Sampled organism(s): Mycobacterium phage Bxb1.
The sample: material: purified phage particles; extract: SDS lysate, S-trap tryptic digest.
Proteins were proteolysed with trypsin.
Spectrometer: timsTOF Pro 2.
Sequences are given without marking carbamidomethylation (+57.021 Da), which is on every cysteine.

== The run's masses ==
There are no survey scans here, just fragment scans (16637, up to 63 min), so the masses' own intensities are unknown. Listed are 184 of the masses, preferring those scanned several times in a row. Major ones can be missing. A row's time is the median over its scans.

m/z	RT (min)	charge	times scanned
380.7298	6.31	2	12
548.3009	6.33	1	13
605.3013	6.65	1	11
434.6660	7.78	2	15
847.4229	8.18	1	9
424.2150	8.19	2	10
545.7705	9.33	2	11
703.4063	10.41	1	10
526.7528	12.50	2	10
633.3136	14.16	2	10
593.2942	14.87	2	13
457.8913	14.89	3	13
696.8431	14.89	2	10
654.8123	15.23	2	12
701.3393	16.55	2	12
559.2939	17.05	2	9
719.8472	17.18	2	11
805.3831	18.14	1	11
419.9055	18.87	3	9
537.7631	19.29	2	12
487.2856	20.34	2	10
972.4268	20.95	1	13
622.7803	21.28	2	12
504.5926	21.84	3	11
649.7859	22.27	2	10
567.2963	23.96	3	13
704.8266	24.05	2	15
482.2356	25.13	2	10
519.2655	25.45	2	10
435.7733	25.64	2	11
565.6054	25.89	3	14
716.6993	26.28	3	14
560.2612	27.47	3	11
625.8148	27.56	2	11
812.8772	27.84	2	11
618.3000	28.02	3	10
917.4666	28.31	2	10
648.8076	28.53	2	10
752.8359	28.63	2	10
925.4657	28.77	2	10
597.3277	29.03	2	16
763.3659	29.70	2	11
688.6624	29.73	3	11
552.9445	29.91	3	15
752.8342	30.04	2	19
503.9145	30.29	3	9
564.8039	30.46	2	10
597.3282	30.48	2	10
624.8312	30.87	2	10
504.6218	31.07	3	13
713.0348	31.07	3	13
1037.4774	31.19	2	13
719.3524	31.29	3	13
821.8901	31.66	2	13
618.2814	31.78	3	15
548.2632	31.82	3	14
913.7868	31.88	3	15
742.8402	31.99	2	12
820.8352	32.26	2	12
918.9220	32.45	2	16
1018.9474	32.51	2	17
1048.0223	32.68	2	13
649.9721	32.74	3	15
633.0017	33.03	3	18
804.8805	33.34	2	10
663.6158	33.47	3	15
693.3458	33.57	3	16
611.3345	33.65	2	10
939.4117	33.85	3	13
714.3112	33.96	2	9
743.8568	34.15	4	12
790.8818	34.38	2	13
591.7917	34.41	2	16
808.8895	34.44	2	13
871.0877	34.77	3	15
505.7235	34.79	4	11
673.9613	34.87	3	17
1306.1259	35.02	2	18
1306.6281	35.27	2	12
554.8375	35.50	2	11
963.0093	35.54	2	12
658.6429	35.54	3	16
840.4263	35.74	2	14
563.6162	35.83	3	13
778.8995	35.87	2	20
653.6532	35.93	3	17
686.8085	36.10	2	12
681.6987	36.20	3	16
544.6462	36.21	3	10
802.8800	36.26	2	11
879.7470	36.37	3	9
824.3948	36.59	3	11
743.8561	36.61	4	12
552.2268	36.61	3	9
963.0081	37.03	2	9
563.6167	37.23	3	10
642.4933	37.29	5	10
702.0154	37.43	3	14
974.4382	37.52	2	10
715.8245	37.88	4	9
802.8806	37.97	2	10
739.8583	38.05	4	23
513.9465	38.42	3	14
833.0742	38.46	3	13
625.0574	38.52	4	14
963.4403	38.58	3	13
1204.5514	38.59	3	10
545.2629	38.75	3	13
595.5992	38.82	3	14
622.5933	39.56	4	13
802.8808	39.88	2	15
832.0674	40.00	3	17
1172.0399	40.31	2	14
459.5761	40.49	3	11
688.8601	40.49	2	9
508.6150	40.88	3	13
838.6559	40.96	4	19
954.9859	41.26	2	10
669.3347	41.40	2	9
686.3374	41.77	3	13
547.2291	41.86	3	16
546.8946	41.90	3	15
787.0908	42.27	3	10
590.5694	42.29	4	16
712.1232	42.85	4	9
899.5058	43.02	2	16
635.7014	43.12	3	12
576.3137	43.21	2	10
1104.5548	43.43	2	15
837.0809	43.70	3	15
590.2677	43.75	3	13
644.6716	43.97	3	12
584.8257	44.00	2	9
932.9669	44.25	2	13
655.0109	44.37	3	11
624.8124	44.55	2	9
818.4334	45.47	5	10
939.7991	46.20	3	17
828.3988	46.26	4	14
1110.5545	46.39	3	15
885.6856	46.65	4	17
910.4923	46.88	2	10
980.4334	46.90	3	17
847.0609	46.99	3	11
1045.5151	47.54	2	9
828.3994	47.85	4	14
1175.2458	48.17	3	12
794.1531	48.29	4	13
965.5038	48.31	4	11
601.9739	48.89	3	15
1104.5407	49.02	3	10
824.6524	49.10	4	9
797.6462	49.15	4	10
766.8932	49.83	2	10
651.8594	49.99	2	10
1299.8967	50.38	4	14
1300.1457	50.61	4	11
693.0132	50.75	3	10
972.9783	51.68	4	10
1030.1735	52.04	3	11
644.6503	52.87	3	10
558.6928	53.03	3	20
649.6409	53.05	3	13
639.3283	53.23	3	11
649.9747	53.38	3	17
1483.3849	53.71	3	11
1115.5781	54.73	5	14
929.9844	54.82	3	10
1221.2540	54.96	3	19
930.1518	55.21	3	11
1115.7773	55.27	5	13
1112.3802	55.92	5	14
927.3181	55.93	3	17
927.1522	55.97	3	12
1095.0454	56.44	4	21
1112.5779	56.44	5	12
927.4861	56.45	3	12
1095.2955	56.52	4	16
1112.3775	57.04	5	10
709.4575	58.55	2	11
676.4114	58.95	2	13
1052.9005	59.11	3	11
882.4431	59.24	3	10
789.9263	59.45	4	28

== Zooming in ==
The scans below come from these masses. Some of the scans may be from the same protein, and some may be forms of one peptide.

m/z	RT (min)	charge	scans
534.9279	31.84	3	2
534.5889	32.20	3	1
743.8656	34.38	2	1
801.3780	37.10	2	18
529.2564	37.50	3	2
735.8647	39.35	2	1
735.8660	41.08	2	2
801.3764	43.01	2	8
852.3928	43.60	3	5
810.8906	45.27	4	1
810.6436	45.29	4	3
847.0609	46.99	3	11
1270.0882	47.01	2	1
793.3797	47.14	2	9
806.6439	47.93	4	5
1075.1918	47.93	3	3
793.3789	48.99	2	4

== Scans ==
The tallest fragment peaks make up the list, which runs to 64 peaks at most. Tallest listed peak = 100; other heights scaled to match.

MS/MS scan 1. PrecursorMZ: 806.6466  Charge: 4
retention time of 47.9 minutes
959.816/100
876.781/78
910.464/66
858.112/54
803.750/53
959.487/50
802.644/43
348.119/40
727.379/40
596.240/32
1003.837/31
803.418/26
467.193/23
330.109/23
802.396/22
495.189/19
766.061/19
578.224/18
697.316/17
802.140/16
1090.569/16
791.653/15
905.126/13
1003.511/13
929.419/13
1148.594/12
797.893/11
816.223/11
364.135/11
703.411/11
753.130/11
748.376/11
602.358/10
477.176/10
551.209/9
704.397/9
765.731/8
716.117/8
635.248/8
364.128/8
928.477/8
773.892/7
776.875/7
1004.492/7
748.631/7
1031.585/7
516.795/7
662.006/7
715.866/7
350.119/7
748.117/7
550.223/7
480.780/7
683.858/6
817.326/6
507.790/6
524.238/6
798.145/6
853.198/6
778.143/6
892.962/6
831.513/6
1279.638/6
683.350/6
Ions assigned: b3-18 = 330.109 | b3 = 348.119 | a4 = 467.193 | b4-18 = 477.176 | y8^2 = 480.780 | b4 = 495.189 | y9-17^2 = 507.790 | b5-18 = 578.224 | b5 = 596.240 | y5 = 602.358 | b6-18 = 635.248 | y17^3 = 662.006 | y6 = 703.411 | y19^3 = 727.379 | y20^3 = 765.731 | y20^3+i = 766.061 | precursor-18^4 = 802.140 | precursor-17^4 = 802.396 | precursor-17^4+i = 802.644 | y21^3 = 803.418 | y21^3+i = 803.750 | y7 = 831.513 | y23^3 = 876.781 | y15^2 = 892.962 | y24^3 = 910.464 | y16^2 = 928.477 | b8 = 929.419 | y25^3 = 959.487 | y25^3+i = 959.816 | y9 = 1031.585 | y19^2 = 1090.569
What it could be:
1. DTMFTGYLDPVQAKDYFAEAEKTSIVQR (prob. 99%)

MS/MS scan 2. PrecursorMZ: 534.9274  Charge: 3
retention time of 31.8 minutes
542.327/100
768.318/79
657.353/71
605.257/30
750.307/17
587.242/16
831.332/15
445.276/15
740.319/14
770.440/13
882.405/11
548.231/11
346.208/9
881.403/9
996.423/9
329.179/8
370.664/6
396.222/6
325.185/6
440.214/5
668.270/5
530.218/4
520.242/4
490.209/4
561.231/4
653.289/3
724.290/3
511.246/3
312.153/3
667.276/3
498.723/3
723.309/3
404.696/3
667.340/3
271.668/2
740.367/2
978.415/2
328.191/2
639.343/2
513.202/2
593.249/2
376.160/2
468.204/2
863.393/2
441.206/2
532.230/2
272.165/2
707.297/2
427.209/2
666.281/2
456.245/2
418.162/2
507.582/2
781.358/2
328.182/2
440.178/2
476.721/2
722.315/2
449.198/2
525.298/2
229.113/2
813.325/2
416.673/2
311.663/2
Ions assigned: y5^2 = 271.668 | internal DPV = 312.153 | internal PVQ = 325.185 | y6^2 = 329.179 | y3 = 346.208 | internal PVQA = 396.222 | internal DPVQ = 440.214 | y4 = 445.276 | y5-17 = 525.298 | y5 = 542.327 | b5-64 = 548.231 | b6-64 = 605.257 | y6-18 = 639.343 | y6 = 657.353 | b7-64 = 768.318 | y7 = 770.440 | b8-64 = 881.403 | b8-64+i = 882.405 | b9-64 = 996.423
What it could be:
1. DTM[+15.9949]FTGYLDPVQAK with an M+1 precursor (prob. 70%)

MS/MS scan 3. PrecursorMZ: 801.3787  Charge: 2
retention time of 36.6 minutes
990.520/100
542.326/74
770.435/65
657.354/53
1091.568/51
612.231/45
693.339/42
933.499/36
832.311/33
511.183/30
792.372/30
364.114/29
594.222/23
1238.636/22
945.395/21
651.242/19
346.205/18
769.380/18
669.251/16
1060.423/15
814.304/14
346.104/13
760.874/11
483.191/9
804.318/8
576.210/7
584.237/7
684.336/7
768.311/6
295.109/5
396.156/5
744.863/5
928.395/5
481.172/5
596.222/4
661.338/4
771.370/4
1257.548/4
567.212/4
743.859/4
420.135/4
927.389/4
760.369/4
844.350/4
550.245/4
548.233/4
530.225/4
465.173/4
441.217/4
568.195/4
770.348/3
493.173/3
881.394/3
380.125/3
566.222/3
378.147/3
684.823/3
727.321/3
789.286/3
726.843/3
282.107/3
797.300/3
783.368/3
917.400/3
Ions assigned: internal M[+15.9949]F = 295.109 | b3-18 = 346.104 | y3 = 346.205 | b3 = 364.114 | internal TM[+15.9949]F-18 = 378.147 | internal TM[+15.9949]F = 396.156 | a4 = 483.191 | b4-18 = 493.173 | b4 = 511.183 | y5 = 542.326 | b5-64 = 548.233 | a5 = 584.237 | b5-18 = 594.222 | b5 = 612.231 | b6-18 = 651.242 | y6 = 657.354 | y12-64^2 = 661.338 | b6 = 669.251 | y12-18^2 = 684.336 | y12-17^2 = 684.823 | y12^2 = 693.339 | y13^2 = 743.859 | b7-64 = 768.311 | precursor-64^2 = 769.380 | y7 = 770.435 | precursor-18^2 = 792.372 | a7 = 804.318 | b7-18 = 814.304 | b7 = 832.311 | b8-64 = 881.394 | a8 = 917.400 | b8-18 = 927.389 | y8 = 933.499 | b8 = 945.395 | y9 = 990.520 | b9 = 1060.423 | y10 = 1091.568 | y11 = 1238.636
What it could be:
1. DTM[+15.9949]FTGYLDPVQAK (prob. 99%)

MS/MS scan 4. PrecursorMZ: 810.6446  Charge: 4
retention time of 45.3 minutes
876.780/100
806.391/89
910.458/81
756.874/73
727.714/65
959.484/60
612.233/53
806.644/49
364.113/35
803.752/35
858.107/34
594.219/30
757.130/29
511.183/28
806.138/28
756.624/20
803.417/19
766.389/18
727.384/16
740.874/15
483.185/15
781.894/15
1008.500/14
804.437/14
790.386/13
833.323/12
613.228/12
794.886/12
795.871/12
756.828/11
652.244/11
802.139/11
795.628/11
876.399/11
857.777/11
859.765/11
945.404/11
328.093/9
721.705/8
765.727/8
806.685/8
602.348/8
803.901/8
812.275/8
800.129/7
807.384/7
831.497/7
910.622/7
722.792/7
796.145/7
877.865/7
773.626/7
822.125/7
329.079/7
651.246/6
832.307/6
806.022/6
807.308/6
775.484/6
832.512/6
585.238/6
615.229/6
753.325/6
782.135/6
Against scan 1, the neutral mass is about 15.99 Da heavier. The peaks in common include scan 1's y7, y19^3, y20^3, y21^3, y23^3, y24^3 and y25^3. Shifted by that mass: that scan's b3 to 364.113, b4 to 511.183, b5 to 612.233, b8 to 945.404.
Ions assigned: b3 = 364.113 | b4 = 511.183 | b5-18 = 594.219 | b5 = 612.233 | b6-18 = 651.246 | y19^3 = 727.384 | y26^4 = 756.624 | y20^3 = 765.727 | y21^3 = 803.417 | y21^3+i = 803.752 | precursor-18^4 = 806.138 | precursor-17^4 = 806.391 | precursor-17^4+i = 806.644 | y7 = 831.497 | b7 = 832.307 | y22^3 = 857.777 | y23^3 = 876.780 | y24^3 = 910.458 | b8 = 945.404 | y25^3 = 959.484 | y26^3 = 1008.500
What it could be:
1. DTM[+15.9949]FTGYLDPVQAKDYFAEAEKTSIVQR (prob. 90%)

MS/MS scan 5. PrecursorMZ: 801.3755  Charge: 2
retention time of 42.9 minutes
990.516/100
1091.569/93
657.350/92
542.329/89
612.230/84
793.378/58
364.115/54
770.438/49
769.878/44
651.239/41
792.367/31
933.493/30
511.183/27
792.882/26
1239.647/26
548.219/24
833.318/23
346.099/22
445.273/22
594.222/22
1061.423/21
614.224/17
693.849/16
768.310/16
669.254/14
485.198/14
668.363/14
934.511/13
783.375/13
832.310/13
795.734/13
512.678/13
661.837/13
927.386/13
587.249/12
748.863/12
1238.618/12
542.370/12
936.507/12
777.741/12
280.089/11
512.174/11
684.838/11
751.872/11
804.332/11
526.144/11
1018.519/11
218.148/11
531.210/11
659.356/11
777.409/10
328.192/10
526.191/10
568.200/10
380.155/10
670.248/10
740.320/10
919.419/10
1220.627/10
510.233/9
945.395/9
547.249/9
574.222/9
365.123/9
The same precursor as scan 3, but 6 min later. Recurring here: scan 3's b8, y5, y6, y7, y8, y9, y10 and y11.
Ions assigned: y2 = 218.148 | b3-18 = 346.099 | b3 = 364.115 | y4 = 445.273 | b4 = 511.183 | y5 = 542.329 | b5-18 = 594.222 | b5 = 612.230 | b6-18 = 651.239 | y6 = 657.350 | b6 = 669.254 | b7-64 = 768.310 | y7 = 770.438 | precursor-18^2 = 792.367 | b7 = 832.310 | b8-18 = 927.386 | y8 = 933.493 | b8 = 945.395 | y9 = 990.516 | y10 = 1091.569 | y11-18 = 1220.627 | y11 = 1238.618
What it could be:
1. DTM[+15.9949]FTGYLDPVQAK (prob. 99%)

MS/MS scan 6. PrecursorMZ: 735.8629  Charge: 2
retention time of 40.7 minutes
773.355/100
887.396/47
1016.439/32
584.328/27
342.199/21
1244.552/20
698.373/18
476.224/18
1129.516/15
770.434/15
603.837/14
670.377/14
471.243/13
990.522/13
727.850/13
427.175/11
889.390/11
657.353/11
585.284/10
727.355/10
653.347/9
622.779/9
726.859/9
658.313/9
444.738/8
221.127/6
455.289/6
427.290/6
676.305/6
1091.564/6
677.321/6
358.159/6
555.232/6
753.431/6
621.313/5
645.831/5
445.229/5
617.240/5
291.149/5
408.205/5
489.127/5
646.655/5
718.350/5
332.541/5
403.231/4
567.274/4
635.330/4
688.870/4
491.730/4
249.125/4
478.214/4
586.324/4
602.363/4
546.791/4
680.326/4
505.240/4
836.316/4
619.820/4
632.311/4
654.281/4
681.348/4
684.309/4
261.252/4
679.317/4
Against scan 5, this peptide measures about 131.03 Da lighter. Recurring here: scan 5's y6, y7, y9 and y10.
Ions assigned: y11^2 = 619.820 | y6 = 657.353 | precursor-18^2 = 726.859 | precursor-17^2 = 727.355 | precursor-17^2+i = 727.850 | y7 = 770.434 | y9 = 990.522 | y10 = 1091.564
What it could be:
1. TMFTGYLDPVQAK (prob. 85%)

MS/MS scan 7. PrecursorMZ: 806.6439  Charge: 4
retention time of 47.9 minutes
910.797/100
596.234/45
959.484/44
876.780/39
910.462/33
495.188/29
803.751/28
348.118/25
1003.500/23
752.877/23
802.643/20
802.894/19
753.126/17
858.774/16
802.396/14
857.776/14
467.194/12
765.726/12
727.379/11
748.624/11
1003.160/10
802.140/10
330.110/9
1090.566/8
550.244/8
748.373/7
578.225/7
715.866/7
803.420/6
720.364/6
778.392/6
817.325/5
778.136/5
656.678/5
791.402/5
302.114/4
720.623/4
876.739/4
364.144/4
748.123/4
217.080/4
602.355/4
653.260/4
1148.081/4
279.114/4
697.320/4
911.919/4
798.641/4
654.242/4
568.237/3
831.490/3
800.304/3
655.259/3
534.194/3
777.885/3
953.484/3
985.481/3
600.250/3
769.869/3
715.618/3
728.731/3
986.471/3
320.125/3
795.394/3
The same precursor as scan 1 and at about the same time. Shared peaks include scan 1's y5, y19^2, y19^3, y20^3, y21^3, y23^3, y24^3 and y25^3.
Ions assigned: b2 = 217.080 | internal MF = 279.114 | a3 = 320.125 | b3-18 = 330.110 | b3 = 348.118 | a4 = 467.194 | b4 = 495.188 | a5 = 568.237 | b5-18 = 578.225 | b5 = 596.234 | y5 = 602.355 | b6 = 653.260 | y19^3 = 727.379 | y20^3 = 765.726 | y27^4 = 777.885 | y27^4+i = 778.136 | y27^4+2i = 778.392 | precursor-18^4 = 802.140 | precursor-17^4 = 802.396 | precursor-17^4+i = 802.643 | precursor-17^4+2i = 802.894 | y21^3 = 803.420 | y7 = 831.490 | y22^3 = 857.776 | y23^3 = 876.780 | y24^3 = 910.462 | y24^3+i = 910.797 | y25^3 = 959.484 | y26^3 = 1003.160 | y26^3+i = 1003.500 | y19^2 = 1090.566 | y20^2 = 1148.081
What it could be:
1. DTMFTGYLDPVQAKDYFAEAEKTSIVQR (prob. 90%)

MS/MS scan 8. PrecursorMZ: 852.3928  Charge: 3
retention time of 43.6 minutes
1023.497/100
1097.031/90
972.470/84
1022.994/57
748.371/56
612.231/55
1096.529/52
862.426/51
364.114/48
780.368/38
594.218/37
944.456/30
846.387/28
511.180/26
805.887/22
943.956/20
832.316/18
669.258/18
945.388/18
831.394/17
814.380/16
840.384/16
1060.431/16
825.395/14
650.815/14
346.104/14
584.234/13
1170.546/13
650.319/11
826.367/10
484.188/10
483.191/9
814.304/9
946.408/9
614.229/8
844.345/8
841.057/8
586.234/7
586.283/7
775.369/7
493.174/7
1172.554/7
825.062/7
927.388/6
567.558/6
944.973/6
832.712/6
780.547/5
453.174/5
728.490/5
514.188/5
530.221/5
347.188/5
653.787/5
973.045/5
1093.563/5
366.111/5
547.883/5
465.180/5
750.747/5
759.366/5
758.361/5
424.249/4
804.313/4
Compared with scan 4, this peptide measures about 684.39 Da lighter. Shared peaks include scan 4's b3, b4, b5, b7 and b8. Shifted by that mass, divided by the ion's charge: that scan's y26^3 to 780.368 (y20^3 here).
Ions assigned: b3-18 = 346.104 | y3 = 347.188 | b3 = 364.114 | a4 = 483.191 | b4-18 = 493.174 | b4 = 511.180 | a5 = 584.234 | y10^2 = 586.283 | b5-18 = 594.218 | b5 = 612.231 | y11^2 = 650.319 | y11^2+i = 650.815 | b6 = 669.258 | y13^2 = 748.371 | y20^3 = 780.368 | y14^2 = 805.887 | b7-18 = 814.304 | b7 = 832.316 | y7-17 = 840.384 | precursor-18^3 = 846.387 | y15^2 = 862.426 | b8-18 = 927.388 | y16^2 = 943.956 | y16^2+i = 944.456 | b8 = 945.388 | y17^2 = 972.470 | y18^2 = 1022.994 | y18^2+i = 1023.497 | b9 = 1060.431 | y19^2 = 1096.529 | y19^2+i = 1097.031
What it could be:
1. DTM[+15.9949]FTGYLDPVQAKDYFAEAEK (prob. 90%)

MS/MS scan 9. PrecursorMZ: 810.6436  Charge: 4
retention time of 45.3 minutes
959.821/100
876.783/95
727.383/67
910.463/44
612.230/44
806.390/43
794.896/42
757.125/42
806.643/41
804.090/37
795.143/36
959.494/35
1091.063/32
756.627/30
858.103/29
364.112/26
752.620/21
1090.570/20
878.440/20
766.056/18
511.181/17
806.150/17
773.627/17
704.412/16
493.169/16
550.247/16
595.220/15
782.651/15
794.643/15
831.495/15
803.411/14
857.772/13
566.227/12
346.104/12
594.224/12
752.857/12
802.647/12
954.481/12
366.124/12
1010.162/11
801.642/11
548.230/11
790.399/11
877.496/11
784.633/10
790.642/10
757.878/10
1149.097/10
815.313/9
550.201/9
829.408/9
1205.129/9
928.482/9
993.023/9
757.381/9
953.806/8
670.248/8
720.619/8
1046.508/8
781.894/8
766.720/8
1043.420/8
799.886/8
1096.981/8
Same precursor as scan 4 and at about the same time. Recurring here: that scan's y7, y19^3, y21^3, y22^3, y23^3, y24^3, y25^3 and y26^4.
Ions assigned: b3-18 = 346.104 | b3 = 364.112 | b4-18 = 493.169 | b4 = 511.181 | b5-64 = 548.230 | b5-18 = 594.224 | b5 = 612.230 | y19^3 = 727.383 | y26^4 = 756.627 | precursor-64^4 = 794.643 | precursor-64^4+i = 794.896 | precursor-64^4+2i = 795.143 | y21^3 = 803.411 | precursor-18^4 = 806.150 | precursor-17^4 = 806.390 | precursor-17^4+i = 806.643 | y7 = 831.495 | y22^3 = 857.772 | y22^3+i = 858.103 | y23^3 = 876.783 | y24^3 = 910.463 | y16^2 = 928.482 | y25^3 = 959.494 | y25^3+i = 959.821 | y19^2 = 1090.570 | y19^2+i = 1091.063
What it could be:
1. DTM[+15.9949]FTGYLDPVQAKDYFAEAEKTSIVQR (prob. 90%)

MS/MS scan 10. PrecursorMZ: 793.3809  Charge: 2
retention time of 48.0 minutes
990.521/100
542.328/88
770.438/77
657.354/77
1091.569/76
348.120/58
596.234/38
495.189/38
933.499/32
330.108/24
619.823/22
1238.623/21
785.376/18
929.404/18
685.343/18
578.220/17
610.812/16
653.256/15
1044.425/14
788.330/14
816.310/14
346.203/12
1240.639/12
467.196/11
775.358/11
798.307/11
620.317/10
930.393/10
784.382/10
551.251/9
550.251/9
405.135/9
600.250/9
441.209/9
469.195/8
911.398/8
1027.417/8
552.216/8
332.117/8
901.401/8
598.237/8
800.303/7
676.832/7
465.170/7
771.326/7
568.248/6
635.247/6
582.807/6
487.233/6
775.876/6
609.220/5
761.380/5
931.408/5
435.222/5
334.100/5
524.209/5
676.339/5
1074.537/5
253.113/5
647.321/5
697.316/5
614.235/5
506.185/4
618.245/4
Relative to scan 5, the neutral mass is about 15.99 Da lighter. The peaks in common include that scan's y5, y6, y7, y8, y9 and y10. Shifted by that mass: scan 5's b3 to 348.120, b4 to 495.189, b5 to 596.234, b6 to 653.256, b8 to 929.404.
Ions assigned: b3-18 = 330.108 | y3 = 346.203 | b3 = 348.120 | internal TGYL = 435.222 | a4 = 467.196 | b4 = 495.189 | y5 = 542.328 | b5-18 = 578.220 | b5 = 596.234 | y11-18^2 = 610.812 | y11^2 = 619.823 | b6-18 = 635.247 | b6 = 653.256 | y6 = 657.354 | y12-18^2 = 676.339 | y12-17^2 = 676.832 | y12^2 = 685.343 | y7 = 770.438 | b7-18 = 798.307 | b8-18 = 911.398 | b8 = 929.404 | y8 = 933.499 | y9 = 990.521 | b9 = 1044.425 | y10-17 = 1074.537 | y10 = 1091.569
What it could be:
1. DTMFTGYLDPVQAK (prob. 99%)

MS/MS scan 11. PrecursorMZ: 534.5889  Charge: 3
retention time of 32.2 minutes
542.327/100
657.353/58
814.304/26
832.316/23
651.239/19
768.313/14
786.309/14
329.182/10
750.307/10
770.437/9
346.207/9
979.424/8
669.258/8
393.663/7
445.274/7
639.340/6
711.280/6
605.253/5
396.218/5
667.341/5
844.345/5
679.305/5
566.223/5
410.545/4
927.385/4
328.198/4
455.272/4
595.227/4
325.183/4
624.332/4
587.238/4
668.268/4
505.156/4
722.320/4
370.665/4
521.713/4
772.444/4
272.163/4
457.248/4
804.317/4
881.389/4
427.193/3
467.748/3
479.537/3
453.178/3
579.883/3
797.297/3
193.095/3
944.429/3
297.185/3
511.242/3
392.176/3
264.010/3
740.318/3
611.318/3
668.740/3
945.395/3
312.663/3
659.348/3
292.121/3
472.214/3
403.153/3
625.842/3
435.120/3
The same neutral mass as scan 3, in a different charge state, but 4 min earlier. Shared peaks include scan 3's b6, b7, b8, y3, y5, y6 and y7.
Ions assigned: internal PVQ = 325.183 | y3-18 = 328.198 | y6^2 = 329.182 | y3 = 346.207 | y4 = 445.274 | internal M[+15.9949]FTG = 453.178 | y5 = 542.327 | b6-64 = 605.253 | y6-18 = 639.340 | b6-18 = 651.239 | y6 = 657.353 | b6 = 669.258 | b7-64 = 768.313 | y7 = 770.437 | a7 = 804.317 | b7-18 = 814.304 | b7 = 832.316 | b8-18 = 927.385 | b8 = 945.395
What it could be:
1. DTM[+15.9949]FTGYLDPVQAK (prob. 90%)

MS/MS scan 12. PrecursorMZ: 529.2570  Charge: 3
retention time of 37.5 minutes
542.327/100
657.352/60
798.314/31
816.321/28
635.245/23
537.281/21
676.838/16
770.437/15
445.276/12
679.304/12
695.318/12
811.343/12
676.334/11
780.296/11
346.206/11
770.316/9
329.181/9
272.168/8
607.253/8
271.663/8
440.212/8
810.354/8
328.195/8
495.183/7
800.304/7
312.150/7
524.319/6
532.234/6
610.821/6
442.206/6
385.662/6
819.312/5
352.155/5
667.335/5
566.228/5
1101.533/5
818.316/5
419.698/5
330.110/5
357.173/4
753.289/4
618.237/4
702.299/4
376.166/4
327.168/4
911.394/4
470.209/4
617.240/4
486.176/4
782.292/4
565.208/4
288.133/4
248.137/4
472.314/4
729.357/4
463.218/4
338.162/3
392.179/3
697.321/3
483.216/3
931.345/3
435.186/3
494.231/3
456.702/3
Same neutral mass as scan 10, at another charge, but 10 min earlier. Recurring here: scan 10's b4, y3, y5, y6 and y7.
Ions assigned: y3-18 = 328.195 | y6^2 = 329.181 | b3-18 = 330.110 | y3 = 346.206 | internal YLD = 392.179 | internal DPVQ = 440.212 | y4 = 445.276 | b4 = 495.183 | y10-18^2 = 537.281 | y5 = 542.327 | y11-18^2 = 610.821 | b6-18 = 635.245 | y6 = 657.352 | y12-18^2 = 676.334 | y12-17^2 = 676.838 | y7 = 770.437 | b7-18 = 798.314 | b7 = 816.321 | b8-18 = 911.394
What it could be:
1. DTMFTGYLDPVQAK (prob. 90%)

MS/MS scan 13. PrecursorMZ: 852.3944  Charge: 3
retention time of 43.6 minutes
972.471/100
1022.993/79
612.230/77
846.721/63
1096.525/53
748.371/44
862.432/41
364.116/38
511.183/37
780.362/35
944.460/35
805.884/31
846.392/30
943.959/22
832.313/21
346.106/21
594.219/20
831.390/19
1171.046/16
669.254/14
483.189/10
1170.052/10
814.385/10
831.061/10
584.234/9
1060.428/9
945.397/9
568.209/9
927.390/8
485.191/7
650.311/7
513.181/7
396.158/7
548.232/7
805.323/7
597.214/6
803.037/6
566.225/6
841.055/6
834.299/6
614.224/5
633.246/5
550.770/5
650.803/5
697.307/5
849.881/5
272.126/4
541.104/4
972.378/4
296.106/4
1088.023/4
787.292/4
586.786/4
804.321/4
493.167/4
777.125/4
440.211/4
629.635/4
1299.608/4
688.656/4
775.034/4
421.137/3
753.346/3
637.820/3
Same precursor as scan 8 and at about the same time. The peaks in common include that scan's y13^2, y14^2, y15^2, y16^2, y17^2, y18^2, y19^2 and y20^3.
Ions assigned: b3-18 = 346.106 | b3 = 364.116 | internal TM[+15.9949]F = 396.158 | internal DPVQ = 440.211 | a4 = 483.189 | b4-18 = 493.167 | b4 = 511.183 | b5-64 = 548.232 | y9^2 = 550.770 | a5 = 584.234 | b5-18 = 594.219 | b5 = 612.230 | y11^2 = 650.311 | b6 = 669.254 | y13^2 = 748.371 | y20^3 = 780.362 | a7 = 804.321 | y14^2 = 805.884 | precursor-64^3 = 831.061 | precursor-64^3+i = 831.390 | b7 = 832.313 | precursor-18^3 = 846.392 | precursor-17^3 = 846.721 | b15^2 = 849.881 | y15^2 = 862.432 | b8-18 = 927.390 | y16^2 = 943.959 | y16^2+i = 944.460 | b8 = 945.397 | y17^2 = 972.471 | y18^2 = 1022.993 | b9 = 1060.428 | y19-17^2 = 1088.023 | y19^2 = 1096.525 | y20^2 = 1170.052 | y11 = 1299.608
What it could be:
1. DTM[+15.9949]FTGYLDPVQAKDYFAEAEK (prob. 99%)

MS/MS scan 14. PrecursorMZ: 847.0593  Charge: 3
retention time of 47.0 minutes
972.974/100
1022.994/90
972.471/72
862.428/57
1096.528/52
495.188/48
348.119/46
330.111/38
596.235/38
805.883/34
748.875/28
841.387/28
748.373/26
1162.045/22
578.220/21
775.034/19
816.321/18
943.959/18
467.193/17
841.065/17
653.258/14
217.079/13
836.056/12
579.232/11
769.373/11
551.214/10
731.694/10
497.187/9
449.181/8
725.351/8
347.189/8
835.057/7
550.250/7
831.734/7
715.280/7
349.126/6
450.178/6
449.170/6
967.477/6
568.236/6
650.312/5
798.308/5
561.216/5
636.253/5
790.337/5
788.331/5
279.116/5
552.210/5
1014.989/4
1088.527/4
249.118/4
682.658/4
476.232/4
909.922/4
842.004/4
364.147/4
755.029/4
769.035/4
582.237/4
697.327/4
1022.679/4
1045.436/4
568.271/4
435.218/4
Compared with scan 8, this peptide measures about 16.00 Da lighter. The peaks in common include scan 8's y11^2, y13^2, y14^2, y15^2, y16^2, y17^2, y18^2 and y19^2. Shifted by that mass: that scan's b3 to 348.119, b4 to 495.188, b5 to 596.235, b6 to 653.258, b7 to 816.321.
Ions assigned: b2 = 217.079 | internal MF = 279.116 | b3-18 = 330.111 | y3 = 347.189 | b3 = 348.119 | a4 = 467.193 | y4 = 476.232 | b4 = 495.188 | b5-18 = 578.220 | b5 = 596.235 | y11^2 = 650.312 | b6 = 653.258 | y13^2 = 748.373 | y13^2+i = 748.875 | y20^3 = 775.034 | a7 = 788.331 | b7-18 = 798.308 | y14^2 = 805.883 | b7 = 816.321 | precursor-17^3 = 841.387 | y15^2 = 862.428 | y16^2 = 943.959 | y17^2 = 972.471 | y17^2+i = 972.974 | y18^2 = 1022.994 | y19^2 = 1096.528 | y20^2 = 1162.045
What it could be:
1. DTMFTGYLDPVQAKDYFAEAEK (prob. 99%)

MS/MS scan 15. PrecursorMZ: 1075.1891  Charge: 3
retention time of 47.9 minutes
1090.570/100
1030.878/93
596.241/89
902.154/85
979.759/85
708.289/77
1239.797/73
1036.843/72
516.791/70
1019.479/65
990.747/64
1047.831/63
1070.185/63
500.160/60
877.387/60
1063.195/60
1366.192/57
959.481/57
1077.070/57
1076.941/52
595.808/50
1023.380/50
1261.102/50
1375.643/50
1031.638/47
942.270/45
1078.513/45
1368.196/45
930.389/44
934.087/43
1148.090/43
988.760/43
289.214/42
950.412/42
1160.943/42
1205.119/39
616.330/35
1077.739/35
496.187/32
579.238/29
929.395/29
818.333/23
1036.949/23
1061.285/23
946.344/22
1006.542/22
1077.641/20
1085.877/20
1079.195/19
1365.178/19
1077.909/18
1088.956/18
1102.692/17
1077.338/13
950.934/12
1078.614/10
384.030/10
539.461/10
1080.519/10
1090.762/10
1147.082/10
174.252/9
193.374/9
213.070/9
Same neutral mass as scan 7, at another charge and at about the same time. The peaks in common include scan 7's b5, y19^2, y20^2 and y25^3.
Ions assigned: b5 = 596.241 | y11^2 = 616.330 | b8 = 929.395 | y25^3 = 959.481 | y27^3 = 1036.843 | y19^2 = 1090.570 | y20^2 = 1148.090 | b22^2 = 1261.102 | y24^2 = 1365.178
What it could be:
1. DTMFTGYLDPVQAKDYFAEAEKTSIVQR (prob. 60%)

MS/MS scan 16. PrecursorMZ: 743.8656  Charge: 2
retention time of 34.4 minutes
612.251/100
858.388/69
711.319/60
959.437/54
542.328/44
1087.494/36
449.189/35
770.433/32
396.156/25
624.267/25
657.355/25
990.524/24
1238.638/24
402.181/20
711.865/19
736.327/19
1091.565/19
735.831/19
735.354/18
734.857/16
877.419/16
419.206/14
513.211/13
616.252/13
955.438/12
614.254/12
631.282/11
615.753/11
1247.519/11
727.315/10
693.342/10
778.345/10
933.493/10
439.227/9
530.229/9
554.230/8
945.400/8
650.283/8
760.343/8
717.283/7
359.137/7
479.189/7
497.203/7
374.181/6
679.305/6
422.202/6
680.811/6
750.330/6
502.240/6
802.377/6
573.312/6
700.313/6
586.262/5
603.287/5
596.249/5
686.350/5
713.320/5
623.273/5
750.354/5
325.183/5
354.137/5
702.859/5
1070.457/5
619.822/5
Compared with scan 6, this peptide measures about 16.01 Da heavier. Recurring here: that scan's y6, y7, y9, y10 and y11^2.
Ions assigned: internal PVQ = 325.183 | b3 = 396.156 | b4-18 = 479.189 | b4 = 497.203 | y5 = 542.328 | b5 = 554.230 | y11^2 = 619.822 | y6 = 657.355 | y12^2 = 693.342 | precursor-64^2 = 711.865 | b6 = 717.283 | precursor-18^2 = 734.857 | precursor-17^2 = 735.354 | y7 = 770.433 | y8 = 933.493 | b8 = 945.400 | y9 = 990.524 | y10 = 1091.565 | y11 = 1238.638
What it could be:
1. TM[+15.9949]FTGYLDPVQAK (prob. 99%)

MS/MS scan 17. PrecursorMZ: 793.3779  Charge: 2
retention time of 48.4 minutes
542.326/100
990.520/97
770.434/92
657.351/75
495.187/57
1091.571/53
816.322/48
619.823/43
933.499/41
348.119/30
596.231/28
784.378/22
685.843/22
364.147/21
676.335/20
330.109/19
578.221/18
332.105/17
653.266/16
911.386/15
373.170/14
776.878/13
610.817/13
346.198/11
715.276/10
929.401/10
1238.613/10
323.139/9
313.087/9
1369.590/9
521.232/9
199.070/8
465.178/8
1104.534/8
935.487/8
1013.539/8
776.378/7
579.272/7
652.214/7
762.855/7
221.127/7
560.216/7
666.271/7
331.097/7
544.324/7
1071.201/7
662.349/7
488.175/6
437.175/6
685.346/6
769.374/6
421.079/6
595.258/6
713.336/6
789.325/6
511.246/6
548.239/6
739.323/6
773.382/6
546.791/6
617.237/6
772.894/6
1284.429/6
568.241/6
Same precursor as scan 10 and at about the same time. Shared peaks include scan 10's y5, y6, y7, y8, y9, y10, y11^2 and y12^2.
Ions assigned: b2-18 = 199.070 | b3-18 = 330.109 | b3 = 348.119 | b4 = 495.187 | y5 = 542.326 | a5 = 568.241 | b5-18 = 578.221 | b5 = 596.231 | y11-18^2 = 610.817 | y11^2 = 619.823 | b6 = 653.266 | y6 = 657.351 | y12-18^2 = 676.335 | y12^2 = 685.346 | y7 = 770.434 | precursor-18^2 = 784.378 | b7 = 816.322 | b8-18 = 911.386 | b8 = 929.401 | y8 = 933.499 | y9 = 990.520 | y10 = 1091.571 | y11 = 1238.613
What it could be:
1. DTMFTGYLDPVQAK (prob. 99%)

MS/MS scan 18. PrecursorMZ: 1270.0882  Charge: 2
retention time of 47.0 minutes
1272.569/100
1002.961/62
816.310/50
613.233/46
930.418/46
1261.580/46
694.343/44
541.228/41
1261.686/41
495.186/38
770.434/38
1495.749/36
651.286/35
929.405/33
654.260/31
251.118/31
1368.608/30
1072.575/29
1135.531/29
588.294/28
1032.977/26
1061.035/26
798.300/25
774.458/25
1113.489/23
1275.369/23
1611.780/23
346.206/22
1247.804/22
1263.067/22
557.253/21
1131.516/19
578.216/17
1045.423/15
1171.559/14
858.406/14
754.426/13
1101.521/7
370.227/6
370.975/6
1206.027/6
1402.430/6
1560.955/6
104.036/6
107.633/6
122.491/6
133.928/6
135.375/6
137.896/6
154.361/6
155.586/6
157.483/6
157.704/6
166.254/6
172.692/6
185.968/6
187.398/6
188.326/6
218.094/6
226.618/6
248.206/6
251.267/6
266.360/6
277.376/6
Relative to scan 8, this peptide measures about 15.99 Da lighter. Moved by the same mass: scan 8's b4 to 495.186, b7 to 816.310, b8 to 929.405.
Ions assigned: b4 = 495.186 | y6 = 694.343 | b7-18 = 798.300 | b7 = 816.310 | b8 = 929.405 | y10 = 1171.559 | precursor-17^2 = 1261.580 | b12 = 1368.608 | y13 = 1495.749
What it could be:
1. DTMFTGYLDPVQAKDYFAEAEK (prob. 90%)

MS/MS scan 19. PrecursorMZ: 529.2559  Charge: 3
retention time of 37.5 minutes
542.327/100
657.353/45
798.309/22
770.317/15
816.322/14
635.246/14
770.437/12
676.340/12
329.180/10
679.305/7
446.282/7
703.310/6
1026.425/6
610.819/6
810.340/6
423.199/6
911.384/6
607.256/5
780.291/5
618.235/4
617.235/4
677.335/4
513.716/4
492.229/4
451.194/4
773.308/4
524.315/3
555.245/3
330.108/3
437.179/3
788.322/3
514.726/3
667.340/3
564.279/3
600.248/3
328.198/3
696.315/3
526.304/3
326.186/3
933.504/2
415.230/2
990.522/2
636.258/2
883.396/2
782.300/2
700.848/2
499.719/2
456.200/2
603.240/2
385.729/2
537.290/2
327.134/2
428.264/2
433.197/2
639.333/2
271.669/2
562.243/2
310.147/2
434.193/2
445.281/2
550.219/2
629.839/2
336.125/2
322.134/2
Same neutral mass as scan 10, in a different charge state, but 10 min earlier. Shared peaks include that scan's y5, y6, y7, y8 and y9.
Ions assigned: y5^2 = 271.669 | y3-18 = 328.198 | y6^2 = 329.180 | b3-18 = 330.108 | y7^2 = 385.729 | y4 = 445.281 | y10-18^2 = 537.290 | y5 = 542.327 | y11-18^2 = 610.819 | b6-18 = 635.246 | y6 = 657.353 | y12-18^2 = 676.340 | y7 = 770.437 | a7 = 788.322 | b7-18 = 798.309 | b7 = 816.322 | b8-18 = 911.384 | y8 = 933.504 | y9 = 990.522 | b9-18 = 1026.425
What it could be:
1. DTMFTGYLDPVQAK (prob. 90%)

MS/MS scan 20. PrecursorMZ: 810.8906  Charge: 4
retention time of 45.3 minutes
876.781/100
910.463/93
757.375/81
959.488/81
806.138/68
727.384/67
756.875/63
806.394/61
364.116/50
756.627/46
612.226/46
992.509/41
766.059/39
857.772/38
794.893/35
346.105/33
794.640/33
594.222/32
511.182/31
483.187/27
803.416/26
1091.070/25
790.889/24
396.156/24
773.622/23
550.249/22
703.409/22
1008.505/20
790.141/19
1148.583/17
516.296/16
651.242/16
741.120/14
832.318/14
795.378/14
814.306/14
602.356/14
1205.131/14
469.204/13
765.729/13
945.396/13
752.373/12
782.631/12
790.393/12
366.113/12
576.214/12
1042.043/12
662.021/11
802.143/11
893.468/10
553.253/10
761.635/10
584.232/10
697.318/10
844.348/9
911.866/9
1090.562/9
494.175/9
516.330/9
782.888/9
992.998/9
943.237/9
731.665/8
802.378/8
Ions assigned: b3-18 = 346.105 | b3 = 364.116 | internal TM[+15.9949]F = 396.156 | a4 = 483.187 | b4 = 511.182 | y9^2 = 516.296 | b5-18 = 594.222 | y5 = 602.356 | b5 = 612.226 | b6-18 = 651.242 | y17^3 = 662.021 | y6 = 703.409 | y19^3 = 727.384 | y26^4 = 756.627 | y26^4+i = 756.875 | y20^3 = 765.729 | y20^3+i = 766.059 | precursor-64^4 = 794.640 | precursor-64^4+i = 794.893 | y21^3 = 803.416 | precursor-18^4 = 806.138 | precursor-17^4 = 806.394 | b7-18 = 814.306 | b7 = 832.318 | y22^3 = 857.772 | y23^3 = 876.781 | y24^3 = 910.463 | b8 = 945.396 | y25^3 = 959.488 | y17^2 = 992.509 | y26^3 = 1008.505 | y18^2 = 1042.043 | y19^2 = 1090.562 | y19^2+i = 1091.070
What it could be:
1. DTM[+15.9949]FTGYLDPVQAKDYFAEAEKTSIVQR with an M+1 precursor (prob. 75%)
2. DTM[+15.9949]FTGYLDPVQ[+0.9840]AKDYFAEAEKTSIVQR (prob. 10%)
The extra dalton could be deamidation or an isotope peak.

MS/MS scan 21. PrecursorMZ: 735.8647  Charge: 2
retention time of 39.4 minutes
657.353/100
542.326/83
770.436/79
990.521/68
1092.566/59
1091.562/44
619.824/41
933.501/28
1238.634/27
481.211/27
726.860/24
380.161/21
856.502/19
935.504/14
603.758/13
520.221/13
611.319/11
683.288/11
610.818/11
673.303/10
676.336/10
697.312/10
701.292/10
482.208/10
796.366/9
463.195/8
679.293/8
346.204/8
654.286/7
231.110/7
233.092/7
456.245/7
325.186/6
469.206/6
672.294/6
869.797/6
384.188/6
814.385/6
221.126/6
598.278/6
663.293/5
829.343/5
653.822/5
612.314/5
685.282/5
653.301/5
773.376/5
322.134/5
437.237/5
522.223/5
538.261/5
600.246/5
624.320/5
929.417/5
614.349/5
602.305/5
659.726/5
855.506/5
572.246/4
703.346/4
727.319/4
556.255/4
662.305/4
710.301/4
Same precursor as scan 6. Shared peaks include scan 6's y6, y7, y9, y10 and y11^2.
Ions assigned: b2 = 233.092 | internal PVQ = 325.186 | y3 = 346.204 | b3 = 380.161 | b4-18 = 463.195 | internal FTGY = 469.206 | b4 = 481.211 | b5-18 = 520.221 | y5 = 542.326 | y11-18^2 = 610.818 | y11-17^2 = 611.319 | y11^2 = 619.824 | y6 = 657.353 | y12-18^2 = 676.336 | b6-18 = 683.288 | b6 = 701.292 | precursor-18^2 = 726.860 | y7 = 770.436 | b7-18 = 796.366 | b7 = 814.385 | b8 = 929.417 | y8 = 933.501 | y9 = 990.521 | y10 = 1091.562 | y10+i = 1092.566 | y11 = 1238.634
What it could be:
1. TMFTGYLDPVQAK (prob. 99%)

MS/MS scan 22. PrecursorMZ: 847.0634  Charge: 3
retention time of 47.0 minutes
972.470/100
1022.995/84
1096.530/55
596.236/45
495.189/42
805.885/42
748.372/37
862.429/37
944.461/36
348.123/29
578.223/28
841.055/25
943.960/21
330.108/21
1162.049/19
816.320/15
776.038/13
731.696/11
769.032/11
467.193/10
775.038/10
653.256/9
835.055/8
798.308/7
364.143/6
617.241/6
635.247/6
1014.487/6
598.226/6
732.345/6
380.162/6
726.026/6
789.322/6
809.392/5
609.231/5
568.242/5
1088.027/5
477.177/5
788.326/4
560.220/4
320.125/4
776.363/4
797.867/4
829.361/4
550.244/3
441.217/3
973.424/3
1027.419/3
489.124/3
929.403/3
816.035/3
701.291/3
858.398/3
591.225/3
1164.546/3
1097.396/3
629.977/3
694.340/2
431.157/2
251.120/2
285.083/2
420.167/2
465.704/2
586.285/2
Same neutral mass as scan 18, in a different charge state and at about the same time. Recurring here: scan 18's b4, b7, b8 and y6.
Ions assigned: a3 = 320.125 | b3-18 = 330.108 | b3 = 348.123 | internal TMF = 380.162 | a4 = 467.193 | b4-18 = 477.177 | b4 = 495.189 | a5 = 568.242 | b5-18 = 578.223 | y10^2 = 586.285 | b5 = 596.236 | b6-18 = 635.247 | b6 = 653.256 | y6 = 694.340 | y13^2 = 748.372 | y20^3 = 775.038 | a7 = 788.326 | b7-18 = 798.308 | y14^2 = 805.885 | b7 = 816.320 | precursor-18^3 = 841.055 | y15^2 = 862.429 | b8 = 929.403 | y16^2 = 943.960 | y16^2+i = 944.461 | y17^2 = 972.470 | y18-17^2 = 1014.487 | y18^2 = 1022.995 | y19^2 = 1096.530 | y20^2 = 1162.049
What it could be:
1. DTMFTGYLDPVQAKDYFAEAEK (prob. 90%)

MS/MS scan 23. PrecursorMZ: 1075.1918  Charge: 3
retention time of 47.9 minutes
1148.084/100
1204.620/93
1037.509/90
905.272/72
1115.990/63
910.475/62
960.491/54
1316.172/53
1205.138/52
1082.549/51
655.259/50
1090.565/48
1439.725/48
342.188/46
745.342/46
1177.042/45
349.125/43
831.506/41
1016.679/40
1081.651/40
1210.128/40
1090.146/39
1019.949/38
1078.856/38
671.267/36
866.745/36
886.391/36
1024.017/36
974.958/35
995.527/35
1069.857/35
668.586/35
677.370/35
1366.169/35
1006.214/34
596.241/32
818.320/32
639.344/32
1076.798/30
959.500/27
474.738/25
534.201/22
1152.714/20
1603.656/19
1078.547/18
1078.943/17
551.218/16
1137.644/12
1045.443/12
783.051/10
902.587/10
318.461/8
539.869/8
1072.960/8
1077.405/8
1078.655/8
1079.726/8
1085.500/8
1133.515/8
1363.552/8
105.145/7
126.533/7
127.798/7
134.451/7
The same neutral mass as scan 1, at another charge and at about the same time. The peaks in common include that scan's b5, y7 and y19^2.
Ions assigned: b5 = 596.241 | y7 = 831.506 | y19^2 = 1090.565 | y20^2 = 1148.084 | y21^2 = 1204.620
What it could be:
1. DTMFTGYLDPVQAKDYFAEAEKTSIVQR (prob. 60%)

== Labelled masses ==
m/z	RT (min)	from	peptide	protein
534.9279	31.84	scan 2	DTM[+15.9949]FTGYLDPVQAK with an M+1 precursor (uncertain)	Major capsid protein (Q9B0A7), if the peptide is right
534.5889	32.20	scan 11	DTM[+15.9949]FTGYLDPVQAK	Major capsid protein (Q9B0A7)
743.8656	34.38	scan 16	TM[+15.9949]FTGYLDPVQAK	Major capsid protein (Q9B0A7)
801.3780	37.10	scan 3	DTM[+15.9949]FTGYLDPVQAK	Major capsid protein (Q9B0A7)
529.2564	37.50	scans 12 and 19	DTMFTGYLDPVQAK	Major capsid protein (Q9B0A7)
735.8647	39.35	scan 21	TMFTGYLDPVQAK	Major capsid protein (Q9B0A7)
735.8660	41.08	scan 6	TMFTGYLDPVQAK	Major capsid protein (Q9B0A7)
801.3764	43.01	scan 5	DTM[+15.9949]FTGYLDPVQAK	Major capsid protein (Q9B0A7)
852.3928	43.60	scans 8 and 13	DTM[+15.9949]FTGYLDPVQAKDYFAEAEK	Major capsid protein (Q9B0A7)
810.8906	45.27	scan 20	DTM[+15.9949]FTGYLDPVQAKDYFAEAEKTSIVQR with an M+1 precursor (uncertain)	Major capsid protein (Q9B0A7)
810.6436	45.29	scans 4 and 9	DTM[+15.9949]FTGYLDPVQAKDYFAEAEKTSIVQR	Major capsid protein (Q9B0A7)
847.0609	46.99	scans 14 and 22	DTMFTGYLDPVQAKDYFAEAEK	Major capsid protein (Q9B0A7)
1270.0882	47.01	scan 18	DTMFTGYLDPVQAKDYFAEAEK	Major capsid protein (Q9B0A7)
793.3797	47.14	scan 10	DTMFTGYLDPVQAK	Major capsid protein (Q9B0A7)
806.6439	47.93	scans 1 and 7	DTMFTGYLDPVQAKDYFAEAEKTSIVQR	Major capsid protein (Q9B0A7)
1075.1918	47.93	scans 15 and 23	DTMFTGYLDPVQAKDYFAEAEKTSIVQR (uncertain)	Major capsid protein (Q9B0A7), if the peptide is right
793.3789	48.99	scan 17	DTMFTGYLDPVQAK	Major capsid protein (Q9B0A7)

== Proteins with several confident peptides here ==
- Scans 1, 3, 4, 5, 6, 7, 8, 9, 10, 11, 12, 13, 14, 16, 17, 18, 19, 20, 21 and 22: 4 peptides of Major capsid protein (14, Q9B0A7). These scans cover residues 15-42 of its 397 residues. Scans 2, 15 and 23 may belong here too.